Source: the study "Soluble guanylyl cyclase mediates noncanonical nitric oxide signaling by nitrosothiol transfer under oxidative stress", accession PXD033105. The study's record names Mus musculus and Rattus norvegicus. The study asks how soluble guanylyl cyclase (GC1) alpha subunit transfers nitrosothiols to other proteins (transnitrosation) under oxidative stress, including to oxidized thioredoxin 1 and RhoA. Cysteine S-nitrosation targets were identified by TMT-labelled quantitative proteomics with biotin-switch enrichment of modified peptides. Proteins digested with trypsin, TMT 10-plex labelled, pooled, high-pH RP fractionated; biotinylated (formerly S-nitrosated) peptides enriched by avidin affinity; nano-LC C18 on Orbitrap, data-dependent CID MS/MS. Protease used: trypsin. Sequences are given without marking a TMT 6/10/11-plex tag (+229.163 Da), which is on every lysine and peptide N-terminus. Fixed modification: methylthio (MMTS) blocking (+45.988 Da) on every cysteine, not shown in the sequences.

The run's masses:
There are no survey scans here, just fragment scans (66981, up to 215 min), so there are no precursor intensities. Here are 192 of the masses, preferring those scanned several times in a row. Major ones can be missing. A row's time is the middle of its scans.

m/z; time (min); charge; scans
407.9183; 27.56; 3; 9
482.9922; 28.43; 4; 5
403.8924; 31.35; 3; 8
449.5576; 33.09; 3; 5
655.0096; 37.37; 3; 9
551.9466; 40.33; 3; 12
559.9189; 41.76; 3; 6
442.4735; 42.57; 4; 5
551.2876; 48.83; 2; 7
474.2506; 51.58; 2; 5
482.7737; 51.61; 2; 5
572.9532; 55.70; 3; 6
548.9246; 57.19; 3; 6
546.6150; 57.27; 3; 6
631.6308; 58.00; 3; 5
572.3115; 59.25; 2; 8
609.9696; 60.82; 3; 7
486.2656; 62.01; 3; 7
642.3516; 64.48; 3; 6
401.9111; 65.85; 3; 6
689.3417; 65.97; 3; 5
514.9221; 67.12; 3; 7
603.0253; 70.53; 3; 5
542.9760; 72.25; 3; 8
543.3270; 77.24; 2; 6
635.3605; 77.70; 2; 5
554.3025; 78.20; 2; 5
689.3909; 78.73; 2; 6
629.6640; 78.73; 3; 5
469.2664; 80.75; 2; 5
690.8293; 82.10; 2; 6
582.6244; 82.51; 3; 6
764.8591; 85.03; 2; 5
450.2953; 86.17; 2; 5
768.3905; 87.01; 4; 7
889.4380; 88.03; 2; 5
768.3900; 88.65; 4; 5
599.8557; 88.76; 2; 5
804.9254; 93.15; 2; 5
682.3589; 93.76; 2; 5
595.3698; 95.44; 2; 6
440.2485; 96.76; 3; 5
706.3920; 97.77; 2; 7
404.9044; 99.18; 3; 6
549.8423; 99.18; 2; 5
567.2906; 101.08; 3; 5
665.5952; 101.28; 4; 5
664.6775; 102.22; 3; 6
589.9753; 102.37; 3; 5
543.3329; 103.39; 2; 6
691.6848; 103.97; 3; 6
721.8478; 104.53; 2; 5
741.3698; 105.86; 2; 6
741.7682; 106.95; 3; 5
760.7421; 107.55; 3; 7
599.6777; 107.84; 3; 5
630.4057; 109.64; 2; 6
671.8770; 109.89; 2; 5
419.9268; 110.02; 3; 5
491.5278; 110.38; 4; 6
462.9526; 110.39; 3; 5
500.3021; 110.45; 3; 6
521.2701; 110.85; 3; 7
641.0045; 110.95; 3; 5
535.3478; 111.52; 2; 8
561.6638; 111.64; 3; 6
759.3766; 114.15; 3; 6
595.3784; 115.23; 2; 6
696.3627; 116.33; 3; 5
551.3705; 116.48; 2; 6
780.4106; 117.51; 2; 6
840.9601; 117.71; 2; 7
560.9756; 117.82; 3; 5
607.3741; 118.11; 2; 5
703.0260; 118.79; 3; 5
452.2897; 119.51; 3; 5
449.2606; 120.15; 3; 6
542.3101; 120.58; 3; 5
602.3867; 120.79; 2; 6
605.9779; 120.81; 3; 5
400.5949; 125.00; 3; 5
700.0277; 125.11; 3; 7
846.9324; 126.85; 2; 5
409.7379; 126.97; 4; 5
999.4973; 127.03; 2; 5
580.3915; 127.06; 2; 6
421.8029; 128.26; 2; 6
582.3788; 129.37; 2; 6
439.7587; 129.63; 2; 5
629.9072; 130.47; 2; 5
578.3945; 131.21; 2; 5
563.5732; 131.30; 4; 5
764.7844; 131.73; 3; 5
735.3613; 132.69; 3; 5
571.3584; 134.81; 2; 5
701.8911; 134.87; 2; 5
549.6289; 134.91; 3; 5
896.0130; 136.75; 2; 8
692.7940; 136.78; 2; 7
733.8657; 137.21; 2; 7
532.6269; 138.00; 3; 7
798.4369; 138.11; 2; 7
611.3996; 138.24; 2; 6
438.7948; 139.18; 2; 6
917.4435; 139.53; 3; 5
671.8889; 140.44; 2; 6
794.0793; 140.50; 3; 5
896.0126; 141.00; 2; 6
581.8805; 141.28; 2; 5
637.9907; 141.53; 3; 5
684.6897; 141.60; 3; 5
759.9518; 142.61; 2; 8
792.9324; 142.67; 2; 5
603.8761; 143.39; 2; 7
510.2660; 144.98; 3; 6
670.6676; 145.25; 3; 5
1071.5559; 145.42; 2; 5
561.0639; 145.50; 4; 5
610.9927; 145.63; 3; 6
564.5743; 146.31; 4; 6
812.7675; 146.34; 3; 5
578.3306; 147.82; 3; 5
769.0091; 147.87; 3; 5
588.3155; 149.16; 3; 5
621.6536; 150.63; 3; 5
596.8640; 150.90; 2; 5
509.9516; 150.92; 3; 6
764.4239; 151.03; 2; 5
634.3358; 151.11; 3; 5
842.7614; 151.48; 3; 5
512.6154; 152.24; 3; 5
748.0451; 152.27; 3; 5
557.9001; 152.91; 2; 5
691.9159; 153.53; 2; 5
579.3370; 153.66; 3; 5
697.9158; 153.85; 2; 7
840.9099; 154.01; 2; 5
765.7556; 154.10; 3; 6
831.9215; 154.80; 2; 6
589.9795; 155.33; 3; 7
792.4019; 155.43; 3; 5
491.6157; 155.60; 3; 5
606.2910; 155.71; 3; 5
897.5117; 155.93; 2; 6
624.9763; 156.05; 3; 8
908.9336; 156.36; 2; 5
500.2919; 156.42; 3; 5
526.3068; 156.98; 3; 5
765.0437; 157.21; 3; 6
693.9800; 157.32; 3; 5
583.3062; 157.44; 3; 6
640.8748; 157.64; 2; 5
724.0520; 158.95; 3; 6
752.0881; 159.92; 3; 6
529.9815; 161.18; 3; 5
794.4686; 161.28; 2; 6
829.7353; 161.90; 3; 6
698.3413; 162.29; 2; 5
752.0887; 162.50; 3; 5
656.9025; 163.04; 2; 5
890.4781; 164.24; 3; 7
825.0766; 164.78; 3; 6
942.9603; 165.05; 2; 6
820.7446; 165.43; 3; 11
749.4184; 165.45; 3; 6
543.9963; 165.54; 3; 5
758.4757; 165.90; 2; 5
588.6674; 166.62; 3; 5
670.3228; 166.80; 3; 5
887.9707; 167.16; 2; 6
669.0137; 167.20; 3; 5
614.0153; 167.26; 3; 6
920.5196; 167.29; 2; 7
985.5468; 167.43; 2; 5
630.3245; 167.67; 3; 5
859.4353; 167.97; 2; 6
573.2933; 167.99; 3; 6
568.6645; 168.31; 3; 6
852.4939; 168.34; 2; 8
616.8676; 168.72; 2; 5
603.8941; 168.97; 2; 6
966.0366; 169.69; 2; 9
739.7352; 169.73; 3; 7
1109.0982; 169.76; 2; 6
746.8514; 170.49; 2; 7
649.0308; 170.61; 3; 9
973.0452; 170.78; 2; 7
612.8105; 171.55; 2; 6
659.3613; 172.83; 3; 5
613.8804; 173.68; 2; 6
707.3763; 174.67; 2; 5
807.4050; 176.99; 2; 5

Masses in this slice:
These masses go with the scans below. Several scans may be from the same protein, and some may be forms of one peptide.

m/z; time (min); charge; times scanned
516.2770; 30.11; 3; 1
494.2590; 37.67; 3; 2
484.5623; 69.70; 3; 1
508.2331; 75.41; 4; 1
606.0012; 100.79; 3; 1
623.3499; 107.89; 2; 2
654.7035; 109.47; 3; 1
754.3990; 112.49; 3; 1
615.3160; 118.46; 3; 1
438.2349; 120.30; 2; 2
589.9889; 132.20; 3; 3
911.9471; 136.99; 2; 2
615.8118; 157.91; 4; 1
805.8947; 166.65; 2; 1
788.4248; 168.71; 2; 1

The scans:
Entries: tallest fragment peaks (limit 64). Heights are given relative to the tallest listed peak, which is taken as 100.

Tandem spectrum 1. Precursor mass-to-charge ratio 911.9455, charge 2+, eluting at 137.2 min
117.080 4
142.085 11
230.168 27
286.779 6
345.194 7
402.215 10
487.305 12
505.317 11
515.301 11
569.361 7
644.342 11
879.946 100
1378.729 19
Peptide call: DGIEPM(+15.99)WEDEK
P(correct): 0.99
Runners-up: -
From: Eukaryotic translation initiation factor 4E (Eif4e, P63074, Rattus norvegicus)
Peak assignments: 230.168: tag ion; 345.194: b1; 402.215: b2; 487.305: a3; 505.317: y2; 515.301: b3; 644.342: b4; 879.946: parent-CH4SO(2+)

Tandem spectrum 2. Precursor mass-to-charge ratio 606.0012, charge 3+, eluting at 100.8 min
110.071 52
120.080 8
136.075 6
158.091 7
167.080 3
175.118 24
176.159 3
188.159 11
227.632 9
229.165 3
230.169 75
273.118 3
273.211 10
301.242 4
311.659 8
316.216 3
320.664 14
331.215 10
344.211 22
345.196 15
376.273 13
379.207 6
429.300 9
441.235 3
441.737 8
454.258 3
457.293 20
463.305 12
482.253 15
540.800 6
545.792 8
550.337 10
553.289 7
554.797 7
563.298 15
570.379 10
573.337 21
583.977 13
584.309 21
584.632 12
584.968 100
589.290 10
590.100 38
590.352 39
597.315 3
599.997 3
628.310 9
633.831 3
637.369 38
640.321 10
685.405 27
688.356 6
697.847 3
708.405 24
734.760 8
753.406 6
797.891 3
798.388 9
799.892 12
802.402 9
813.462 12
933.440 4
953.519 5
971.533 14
Peptide call: NLLDQASHASSSK
P(correct): 0.99
Runners-up: -
From: Transient receptor potential cation channel subfamily M member 4 (Trpm4, Q9ESQ5, Rattus norvegicus)
Peak assignments: 110.071: immonium H; 230.169: tag ion; 316.216: a1; 344.211: b1; 376.273: y1; 429.300: a2; 457.293: b2; 463.305: y2; 545.792: b8-H2O(2+); 550.337: y3; 554.797: b8(2+); 570.379: b3; 599.997: parent-H2O(3+); 633.831: b10(2+); 637.369: y4; 685.405: b4; 708.405: y5; 813.462: b5; 953.519: b7-H2O; 971.533: b7
Likely interfering peptide: DHASIQMNVAEVDR (3+), giving 175.118: y1; 482.253: b2; 553.289: b3; 589.290: y5; 640.321: b4; 688.356: y6; 753.406: b5; 802.402: y7; 933.440: y8

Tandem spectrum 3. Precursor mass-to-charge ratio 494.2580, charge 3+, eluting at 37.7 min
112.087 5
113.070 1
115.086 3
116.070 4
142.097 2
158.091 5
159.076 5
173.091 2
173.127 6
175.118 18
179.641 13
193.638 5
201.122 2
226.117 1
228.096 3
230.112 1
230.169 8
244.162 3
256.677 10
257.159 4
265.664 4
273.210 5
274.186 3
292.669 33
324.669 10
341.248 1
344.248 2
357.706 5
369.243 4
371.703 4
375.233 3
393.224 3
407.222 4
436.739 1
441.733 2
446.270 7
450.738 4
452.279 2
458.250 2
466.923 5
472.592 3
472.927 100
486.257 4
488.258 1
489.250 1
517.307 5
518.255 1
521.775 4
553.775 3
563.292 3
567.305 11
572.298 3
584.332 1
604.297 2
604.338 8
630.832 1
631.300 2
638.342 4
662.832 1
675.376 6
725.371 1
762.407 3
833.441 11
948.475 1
Peptide call: RM(+15.99)DASASAATVR
P(correct): 0.90
Runners-up: -
From: Aflatoxin B1 aldehyde reductase member 2 (Akr7a2, Q8CG45, Rattus norvegicus)
Peak assignments: 112.087: immonium R-NH3; 158.091: y1-NH3; 175.118: y1; 193.638: b1(2+); 230.112: ASA internal; 230.169: tag ion; 257.159: y2-NH3; 274.186: y2; 324.669: b3(2+); 375.233: y3; 446.270: y4; 472.927: parent-CH4SO(3+); 488.258: parent-H2O(3+); 517.307: y5; 518.255: b8(2+); 553.775: b9(2+); 584.332: b3-CH4SO; 604.297: b10(2+); 604.338: y6; 631.300: b3-NH3; 675.376: y7; 762.407: y8; 833.441: y9; 948.475: y10

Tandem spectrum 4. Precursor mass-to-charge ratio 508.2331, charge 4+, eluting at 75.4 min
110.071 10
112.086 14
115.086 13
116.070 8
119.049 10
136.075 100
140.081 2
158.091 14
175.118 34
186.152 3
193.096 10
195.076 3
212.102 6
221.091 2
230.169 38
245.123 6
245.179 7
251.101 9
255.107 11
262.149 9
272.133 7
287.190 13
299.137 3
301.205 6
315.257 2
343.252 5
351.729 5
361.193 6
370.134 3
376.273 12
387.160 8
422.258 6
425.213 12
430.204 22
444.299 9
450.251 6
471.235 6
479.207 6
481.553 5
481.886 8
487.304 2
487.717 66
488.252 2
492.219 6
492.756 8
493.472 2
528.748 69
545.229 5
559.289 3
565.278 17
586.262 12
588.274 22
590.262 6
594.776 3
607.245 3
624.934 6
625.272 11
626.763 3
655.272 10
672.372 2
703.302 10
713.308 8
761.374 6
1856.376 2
Peptide call: GYDRGYDDRDYYSR
P(correct): 0.99
Runners-up: -
From: Transformer-2 protein homolog beta (Tra2b, P62997, Rattus norvegicus)
Peak assignments: 112.086: immonium R-NH3; 136.075: immonium Y; 158.091: y1-NH3; 175.118: y1; 193.096: GY-CO internal; 221.091: GY internal; 230.169: tag ion; 245.123: y2-NH3; 251.101: YS internal; 262.149: y2; 272.133: DR internal; 287.190: b1; 361.193: b4(2+); 387.160: DDR internal; 422.258: a2; 425.213: y3; 430.204: y6(2+); 450.251: b2; 471.235: b6(2+); 479.207: y7-NH3(2+); 481.553: b10(3+); 481.886: b10(3+)+i; 487.717: y7(2+); 492.219: YDRG internal; 528.748: b7(2+); 545.229: y8(2+); 565.278: b3; 586.262: b8(2+); 588.274: y4; 590.262: b12(3+); 626.763: y9(2+); 655.272: y10(2+); 703.302: y5; 713.308: b10-NH3(2+); 761.374: b5-NH3

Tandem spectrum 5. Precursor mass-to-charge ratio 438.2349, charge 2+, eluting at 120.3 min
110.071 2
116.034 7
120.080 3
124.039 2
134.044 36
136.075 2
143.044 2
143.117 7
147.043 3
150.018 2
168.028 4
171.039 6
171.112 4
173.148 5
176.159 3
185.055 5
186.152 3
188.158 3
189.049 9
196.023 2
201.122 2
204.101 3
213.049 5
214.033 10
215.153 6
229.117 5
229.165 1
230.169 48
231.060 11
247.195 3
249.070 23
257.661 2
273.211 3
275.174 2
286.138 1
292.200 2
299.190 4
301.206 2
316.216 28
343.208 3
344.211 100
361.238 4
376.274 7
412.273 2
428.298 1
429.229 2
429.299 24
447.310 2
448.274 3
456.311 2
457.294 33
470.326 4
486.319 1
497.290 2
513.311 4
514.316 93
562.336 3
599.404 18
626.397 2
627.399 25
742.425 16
Peptide call: no reliable match

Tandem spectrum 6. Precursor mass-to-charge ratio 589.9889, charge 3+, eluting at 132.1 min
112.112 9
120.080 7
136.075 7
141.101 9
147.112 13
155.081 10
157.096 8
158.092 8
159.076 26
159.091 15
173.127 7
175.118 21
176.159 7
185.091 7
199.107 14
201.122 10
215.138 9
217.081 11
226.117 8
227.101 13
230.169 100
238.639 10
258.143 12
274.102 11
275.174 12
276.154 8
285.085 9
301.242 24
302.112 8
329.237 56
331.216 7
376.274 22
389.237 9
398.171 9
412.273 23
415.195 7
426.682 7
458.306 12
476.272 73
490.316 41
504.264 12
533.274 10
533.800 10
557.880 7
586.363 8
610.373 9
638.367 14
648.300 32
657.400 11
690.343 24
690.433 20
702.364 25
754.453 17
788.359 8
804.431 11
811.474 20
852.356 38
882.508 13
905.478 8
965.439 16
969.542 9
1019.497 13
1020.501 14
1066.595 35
Peptide call: VM(+15.99)PEPSAGPAQGLLR
P(correct): 0.99
Runners-up: -
From: GATA zinc finger domain containing 2A (Gatad2a, A0ABK0LDI1, Rattus norvegicus)
Peak assignments: 158.092: y1-NH3; 175.118: y1; 226.117: AGP internal; 230.169: tag ion; 301.242: a1; 329.237: b1; 412.273: b2-CH4SO; 458.306: y4; 476.272: b2; 533.800: y11(2+); 586.363: y5; 638.367: b4-CH4SO; 657.400: y6; 702.364: b4; 754.453: y7; 811.474: y8; 882.508: y9; 969.542: y10; 1066.595: y11
Likely interfering peptide: TSDDM(+15.99)GLLTVNK (3+), giving 376.274: y1; 490.316: y2; 533.274: b3; 648.300: b4; 690.433: y4; 852.356: b6; 965.439: b7

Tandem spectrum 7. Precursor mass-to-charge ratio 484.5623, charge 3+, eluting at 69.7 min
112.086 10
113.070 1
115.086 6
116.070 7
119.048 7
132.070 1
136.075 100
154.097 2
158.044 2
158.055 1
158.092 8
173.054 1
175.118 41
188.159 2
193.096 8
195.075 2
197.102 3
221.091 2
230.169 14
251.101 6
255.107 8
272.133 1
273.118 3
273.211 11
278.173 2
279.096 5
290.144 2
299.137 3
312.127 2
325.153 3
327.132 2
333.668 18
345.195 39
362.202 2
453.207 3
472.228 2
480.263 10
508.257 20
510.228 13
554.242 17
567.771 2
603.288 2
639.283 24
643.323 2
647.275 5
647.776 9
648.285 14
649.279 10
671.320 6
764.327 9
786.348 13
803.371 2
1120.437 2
Peptide call: DYYDRGYDR
P(correct): 0.99
Runners-up: -
From: Transformer-2 protein homolog beta (Tra2b, P62997, Rattus norvegicus)
Peak assignments: 112.086: immonium R-NH3; 136.075: immonium Y; 158.092: y1-NH3; 175.118: y1; 193.096: GY-CO internal; 221.091: GY internal; 230.169: tag ion; 251.101: YD-CO internal; 272.133: y2-H2O; 273.118: y2-NH3; 279.096: YD internal; 290.144: y2; 299.137: YY-CO internal; 325.153: y5-NH3(2+); 327.132: YY internal; 333.668: y5(2+); 345.195: b1; 453.207: y3; 480.263: a2; 508.257: b2; 510.228: y4; 554.242: y8(2+); 639.283: b8(2+); 643.323: a3; 671.320: b3; 764.327: y6-NH3; 786.348: b4

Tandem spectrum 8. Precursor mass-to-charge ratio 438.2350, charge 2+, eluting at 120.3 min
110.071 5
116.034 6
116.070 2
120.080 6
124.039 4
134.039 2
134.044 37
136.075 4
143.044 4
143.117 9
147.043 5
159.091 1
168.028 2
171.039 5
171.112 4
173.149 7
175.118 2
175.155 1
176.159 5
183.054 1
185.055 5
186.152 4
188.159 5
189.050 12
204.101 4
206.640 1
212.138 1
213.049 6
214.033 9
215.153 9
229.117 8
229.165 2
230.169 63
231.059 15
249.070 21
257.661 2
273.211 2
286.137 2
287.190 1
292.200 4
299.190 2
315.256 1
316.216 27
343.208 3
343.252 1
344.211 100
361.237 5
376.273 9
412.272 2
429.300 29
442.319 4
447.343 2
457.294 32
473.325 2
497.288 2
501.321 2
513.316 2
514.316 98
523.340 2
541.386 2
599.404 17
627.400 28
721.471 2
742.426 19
Peptide call: not identified

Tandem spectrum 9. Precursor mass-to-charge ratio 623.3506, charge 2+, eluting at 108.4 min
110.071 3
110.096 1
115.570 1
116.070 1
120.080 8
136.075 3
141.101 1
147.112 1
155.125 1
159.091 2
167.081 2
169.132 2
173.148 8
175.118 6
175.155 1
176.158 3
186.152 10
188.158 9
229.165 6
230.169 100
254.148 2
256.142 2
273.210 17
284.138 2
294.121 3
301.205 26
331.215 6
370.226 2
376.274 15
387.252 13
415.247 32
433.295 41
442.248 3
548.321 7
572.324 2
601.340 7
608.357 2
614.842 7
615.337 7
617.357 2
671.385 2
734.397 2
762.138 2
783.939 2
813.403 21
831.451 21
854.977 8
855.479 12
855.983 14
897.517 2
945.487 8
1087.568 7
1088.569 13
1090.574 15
Peptide call: ANPWDGK
P(correct): 0.99
Runners-up: -
From: Aflatoxin B1 aldehyde reductase member 2 (Akr7a2, Q8CG45, Rattus norvegicus)
Peak assignments: 159.091: immonium W; 230.169: tag ion; 256.142: PW-CO internal; 273.210: a1; 284.138: PW internal; 301.205: b1; 376.274: y1; 387.252: a2; 415.247: b2; 433.295: y2; 548.321: y3; 614.842: parent-NH3(2+); 734.397: y4; 813.403: b5; 831.451: y5; 945.487: y6

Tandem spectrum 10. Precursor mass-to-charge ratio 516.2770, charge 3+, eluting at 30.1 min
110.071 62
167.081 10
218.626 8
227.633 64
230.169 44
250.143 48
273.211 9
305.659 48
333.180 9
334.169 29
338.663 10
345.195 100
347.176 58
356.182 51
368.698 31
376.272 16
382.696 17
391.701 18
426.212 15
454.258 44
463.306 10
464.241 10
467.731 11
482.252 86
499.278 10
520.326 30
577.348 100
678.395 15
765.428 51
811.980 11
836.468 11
Peptide call: DHQTASTGGSK
P(correct): 0.99
Runners-up: -
From: Transient receptor potential cation channel subfamily M member 4 (Trpm4, Q9ESQ5, Rattus norvegicus)
Peak assignments: 110.071: immonium H; 230.169: tag ion; 305.659: b3(2+); 345.195: b1; 347.176: b4-H2O(2+); 356.182: b4(2+); 376.272: y1; 382.696: b5-H2O(2+); 391.701: b5(2+); 426.212: b6-H2O(2+); 454.258: a2; 463.306: y2; 464.241: b2-H2O; 482.252: b2; 520.326: y3; 577.348: y4; 678.395: y5; 765.428: y6; 836.468: y7

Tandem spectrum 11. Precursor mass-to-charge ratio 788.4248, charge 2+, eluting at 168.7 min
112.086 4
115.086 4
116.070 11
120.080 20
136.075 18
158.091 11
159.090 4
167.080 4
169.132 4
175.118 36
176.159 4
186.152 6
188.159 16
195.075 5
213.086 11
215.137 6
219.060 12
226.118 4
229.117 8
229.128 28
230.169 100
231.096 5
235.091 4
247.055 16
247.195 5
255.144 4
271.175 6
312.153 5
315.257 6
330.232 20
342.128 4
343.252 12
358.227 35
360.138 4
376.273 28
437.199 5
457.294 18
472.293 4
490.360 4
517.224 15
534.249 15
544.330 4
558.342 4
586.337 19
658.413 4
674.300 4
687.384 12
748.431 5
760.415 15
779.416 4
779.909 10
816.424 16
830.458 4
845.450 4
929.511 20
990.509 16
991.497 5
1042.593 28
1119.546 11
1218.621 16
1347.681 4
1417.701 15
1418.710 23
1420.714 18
Peptide call: QVETELLPCLR
P(correct): 0.99
Runners-up: -
From: Aflatoxin B1 aldehyde reductase member 2 (Akr7a2, Q8CG45, Rattus norvegicus)
Peak assignments: 112.086: immonium R-NH3; 158.091: y1-NH3; 175.118: y1; 213.086: ET-H2O internal; 219.060: PC-CO internal; 229.117: VE internal; 230.169: tag ion; 231.096: ET internal; 247.055: PC internal; 271.175: y2-NH3; 330.232: a1; 342.128: ETE-H2O internal; 358.227: b1; 360.138: ETE internal; 437.199: y3; 457.294: b2; 517.224: y4-NH3; 534.249: y4; 558.342: a3; 586.337: b3; 687.384: b4; 760.415: y6; 779.416: parent-H2O(2+); 779.909: parent-NH3(2+); 816.424: b5; 929.511: b6; 990.509: y8; 1042.593: b7; 1119.546: y9; 1218.621: y10

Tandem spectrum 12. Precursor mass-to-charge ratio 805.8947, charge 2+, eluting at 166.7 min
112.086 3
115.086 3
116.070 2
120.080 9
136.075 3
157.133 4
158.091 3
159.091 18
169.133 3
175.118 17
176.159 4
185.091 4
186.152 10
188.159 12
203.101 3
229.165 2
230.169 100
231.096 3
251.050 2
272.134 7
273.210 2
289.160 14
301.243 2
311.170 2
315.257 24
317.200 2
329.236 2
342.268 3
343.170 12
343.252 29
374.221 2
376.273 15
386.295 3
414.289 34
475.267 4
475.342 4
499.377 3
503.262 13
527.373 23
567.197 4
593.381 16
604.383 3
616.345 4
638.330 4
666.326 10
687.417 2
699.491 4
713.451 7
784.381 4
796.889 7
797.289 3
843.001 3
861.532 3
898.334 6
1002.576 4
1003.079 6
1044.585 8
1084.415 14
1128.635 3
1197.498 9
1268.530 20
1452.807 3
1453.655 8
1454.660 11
Peptide call: IAIWTTECENR
P(correct): 0.99
Runners-up: -
From: Eukaryotic translation initiation factor 4E (Eif4e, P63074, Rattus norvegicus)
Peak assignments: 112.086: immonium R-NH3; 158.091: y1-NH3; 159.091: immonium W; 175.118: y1; 185.091: TT-H2O internal; 203.101: TT internal; 230.169: tag ion; 231.096: TE internal; 272.134: y2-NH3; 289.160: y2; 315.257: a1; 343.252: b1; 386.295: a2; 414.289: b2; 499.377: a3; 527.373: b3; 567.197: y4; 713.451: b4; 796.889: parent-H2O(2+); 797.289: y6; 898.334: y7; 1044.585: b7; 1084.415: y8; 1197.498: y9; 1268.530: y10

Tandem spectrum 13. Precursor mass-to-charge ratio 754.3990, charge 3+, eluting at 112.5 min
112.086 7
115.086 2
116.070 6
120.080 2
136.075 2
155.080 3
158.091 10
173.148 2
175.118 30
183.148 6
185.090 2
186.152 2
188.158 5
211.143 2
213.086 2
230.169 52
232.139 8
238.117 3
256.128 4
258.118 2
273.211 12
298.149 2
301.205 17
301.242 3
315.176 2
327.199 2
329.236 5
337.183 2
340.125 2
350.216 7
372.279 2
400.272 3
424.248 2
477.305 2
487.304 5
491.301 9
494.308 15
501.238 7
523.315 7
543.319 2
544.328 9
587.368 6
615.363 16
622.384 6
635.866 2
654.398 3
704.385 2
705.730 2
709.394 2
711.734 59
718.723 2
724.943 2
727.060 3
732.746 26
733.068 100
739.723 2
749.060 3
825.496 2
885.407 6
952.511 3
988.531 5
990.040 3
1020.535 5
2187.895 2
Peptide call: AVSGAPLRPGTVLGTM(+15.99)EM(+15.99)GR
P(correct): 0.99
Runners-up: -
From: Aflatoxin B1 aldehyde reductase member 2 (Akr7a2, Q8CG45, Rattus norvegicus)
Peak assignments: 112.086: immonium R-NH3; 158.091: y1-NH3; 175.118: y1; 230.169: tag ion; 232.139: y2; 238.117: PGT-H2O internal; 256.128: PGT internal; 273.211: a1; 301.205: b1; 315.176: y3-CH4SO; 372.279: a2; 400.272: b2; 487.304: b3; 491.301: b8(2+); 544.328: b4; 587.368: a5; 615.363: b5; 724.943: b13(2+); 733.068: parent-CH4SO(3+); 825.496: b7

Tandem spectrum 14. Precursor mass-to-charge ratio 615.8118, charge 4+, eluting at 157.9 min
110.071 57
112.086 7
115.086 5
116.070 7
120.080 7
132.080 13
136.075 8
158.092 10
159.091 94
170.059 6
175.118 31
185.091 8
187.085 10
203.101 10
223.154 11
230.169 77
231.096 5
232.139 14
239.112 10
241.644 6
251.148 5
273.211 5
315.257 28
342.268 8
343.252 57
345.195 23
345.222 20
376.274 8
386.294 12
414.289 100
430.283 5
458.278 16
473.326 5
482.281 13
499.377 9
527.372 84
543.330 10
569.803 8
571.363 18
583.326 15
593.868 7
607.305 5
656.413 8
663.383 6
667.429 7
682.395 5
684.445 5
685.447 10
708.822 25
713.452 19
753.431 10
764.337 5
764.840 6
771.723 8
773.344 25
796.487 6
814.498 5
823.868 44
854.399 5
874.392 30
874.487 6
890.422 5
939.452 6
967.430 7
Compared with scan 12, the neutral mass is about 849.44 Da heavier. Recurring here: that scan's b1, b2, b3, b4 and y1.
Peptide call: IAIWTTECENRDAVTHIGR
P(correct): 0.99
Runners-up: -
From: Eukaryotic translation initiation factor 4E (Eif4e, P63074, Rattus norvegicus)
Peak assignments: 110.071: immonium H; 112.086: immonium R-NH3; 158.092: y1-NH3; 159.091: immonium W; 175.118: y1; 185.091: TT-H2O internal; 203.101: TT internal; 223.154: HI-CO internal; 230.169: tag ion; 231.096: TE internal; 232.139: y2; 239.112: TH internal; 241.644: y4(2+); 251.148: HI internal; 315.257: a1; 343.252: b1; 345.222: y3; 386.294: a2; 414.289: b2; 482.281: y4; 499.377: a3; 527.372: b3; 569.803: y10(2+); 583.326: y5; 682.395: y6; 708.822: y12(2+); 713.452: b4; 753.431: y7; 764.337: y13-H2O(2+); 764.840: y13-H2O(2+)+i; 773.344: y13(2+); 796.487: b5-H2O; 814.498: b5; 823.868: y14(2+); 854.399: b12(2+); 874.392: y15(2+); 939.452: b14(2+); 967.430: y16(2+)
Likely interfering peptide: VVDLM(+15.99)AYM(+15.99)ASKE (3+), giving 543.330: b3; 656.413: b4; 663.383: y4; 874.487: b6

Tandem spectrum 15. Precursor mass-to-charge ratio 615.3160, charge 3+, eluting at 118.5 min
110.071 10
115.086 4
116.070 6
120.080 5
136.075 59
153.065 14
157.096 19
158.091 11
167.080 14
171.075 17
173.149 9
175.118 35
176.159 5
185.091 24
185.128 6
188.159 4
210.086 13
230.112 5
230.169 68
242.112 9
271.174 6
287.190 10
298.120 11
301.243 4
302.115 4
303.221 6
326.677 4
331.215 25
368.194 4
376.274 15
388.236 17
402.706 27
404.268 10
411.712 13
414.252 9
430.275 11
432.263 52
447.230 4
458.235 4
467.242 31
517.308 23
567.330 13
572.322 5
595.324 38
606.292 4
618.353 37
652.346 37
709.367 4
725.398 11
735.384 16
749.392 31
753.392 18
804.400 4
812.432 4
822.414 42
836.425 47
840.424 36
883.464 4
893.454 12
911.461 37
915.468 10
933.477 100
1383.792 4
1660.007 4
Peptide call: TTYGTSAPSMTSAALR
P(correct): 0.99
Runners-up: -
From: Aflatoxin B1 aldehyde reductase member 2 (Akr7a2, Q8CG45, Rattus norvegicus)
Peak assignments: 136.075: immonium Y; 157.096: PS-CO internal; 158.091: y1-NH3; 167.080: PS-H2O internal; 175.118: y1; 185.091: PS internal; 185.128: AL internal; 230.112: SAA internal; 230.169: tag ion; 271.174: y2-NH3; 303.221: a1; 331.215: b1; 404.268: a2; 414.252: b2-H2O; 430.275: y4; 432.263: b2; 458.235: y9-H2O(2+); 467.242: y9(2+); 517.308: y5; 567.330: a3; 595.324: b3; 618.353: y6; 652.346: b4; 725.398: a5; 735.384: b5-H2O; 749.392: y7; 753.392: b5; 812.432: a6; 822.414: b6-H2O; 836.425: y8; 840.424: b6; 883.464: a7; 893.454: b7-H2O; 911.461: b7; 915.468: y9-H2O; 933.477: y9

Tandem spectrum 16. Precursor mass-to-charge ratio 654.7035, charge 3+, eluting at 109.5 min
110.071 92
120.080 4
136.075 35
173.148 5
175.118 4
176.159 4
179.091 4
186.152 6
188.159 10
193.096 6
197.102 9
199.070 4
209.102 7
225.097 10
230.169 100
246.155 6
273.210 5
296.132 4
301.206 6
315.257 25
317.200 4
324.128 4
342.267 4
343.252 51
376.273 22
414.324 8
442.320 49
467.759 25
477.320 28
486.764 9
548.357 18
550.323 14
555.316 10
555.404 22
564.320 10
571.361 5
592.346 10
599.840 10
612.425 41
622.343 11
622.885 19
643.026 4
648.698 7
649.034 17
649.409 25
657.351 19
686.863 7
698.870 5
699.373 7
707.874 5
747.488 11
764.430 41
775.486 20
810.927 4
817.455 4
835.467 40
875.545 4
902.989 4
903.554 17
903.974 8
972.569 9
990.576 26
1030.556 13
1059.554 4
Peptide call: IVIGYQSHADTATK
P(correct): 0.99
Runners-up: -
From: Eukaryotic translation initiation factor 4E (Eif4e, P63074, Rattus norvegicus)
Peak assignments: 110.071: immonium H; 136.075: immonium Y; 197.102: SH-CO internal; 209.102: HA internal; 225.097: SH internal; 230.169: tag ion; 296.132: SHA internal; 315.257: a1; 324.128: HAD internal; 343.252: b1; 376.273: y1; 414.324: a2; 442.320: b2; 477.320: y2; 486.764: y7(2+); 548.357: y3; 555.316: b8-H2O(2+); 555.404: b3; 564.320: b8(2+); 599.840: b9(2+); 612.425: b4; 648.698: parent-H2O(3+); 649.034: parent-NH3(3+); 649.409: y4; 657.351: b10(2+); 698.870: b11-H2O(2+); 699.373: b11-H2O(2+)+i; 707.874: b11(2+); 747.488: a5; 764.430: y5; 775.486: b5; 817.455: y6-H2O; 835.467: y6; 972.569: b7-H2O; 990.576: b7; 1059.554: y8

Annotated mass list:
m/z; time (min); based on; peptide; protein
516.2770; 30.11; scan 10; DHQTASTGGSK; Trpm4
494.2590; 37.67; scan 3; RM(+15.99)DASASAATVR; Akr7a2
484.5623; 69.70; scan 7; DYYDRGYDR; Tra2b
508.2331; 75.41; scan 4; GYDRGYDDRDYYSR; Tra2b
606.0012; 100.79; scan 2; NLLDQASHASSSK; Trpm4
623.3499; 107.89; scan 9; ANPWDGK; Akr7a2
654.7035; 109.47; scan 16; IVIGYQSHADTATK; Eif4e
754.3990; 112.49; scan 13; AVSGAPLRPGTVLGTM(+15.99)EM(+15.99)GR; Akr7a2
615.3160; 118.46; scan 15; TTYGTSAPSMTSAALR; Akr7a2
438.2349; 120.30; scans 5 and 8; unlabelled; -
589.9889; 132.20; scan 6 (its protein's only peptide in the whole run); VM(+15.99)PEPSAGPAQGLLR; Gatad2a (rests on one peptide)
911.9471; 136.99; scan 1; DGIEPM(+15.99)WEDEK; Eif4e
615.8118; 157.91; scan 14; IAIWTTECENRDAVTHIGR; Eif4e
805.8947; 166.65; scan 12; IAIWTTECENR; Eif4e
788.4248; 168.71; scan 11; QVETELLPCLR; Akr7a2

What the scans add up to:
- Scans 1, 12, 14 and 16: 4 peptides of Eukaryotic translation initiation factor 4E (Eif4e, P63074, Rattus norvegicus). These scans cover residues 96-106, 163-181 and 193-206 of its 217 residues.
- Scans 2 and 10: 2 peptides of Transient receptor potential cation channel subfamily M member 4 (Trpm4, Q9ESQ5, Rattus norvegicus). These scans cover residues 173-183 and 476-488 of its 1208 residues.
- Scans 3, 9, 11, 13 and 15: 5 peptides of Aflatoxin B1 aldehyde reductase member 2 (Akr7a2, Q8CG45, Rattus norvegicus). These scans cover residues 38-69, 114-120, 214-224 and 290-305 of its 367 residues.
- Scans 4 and 7: 2 peptides of Transformer-2 protein homolog beta (Tra2b, P62997, Rattus norvegicus). These scans cover residues 220-238 of its 288 residues.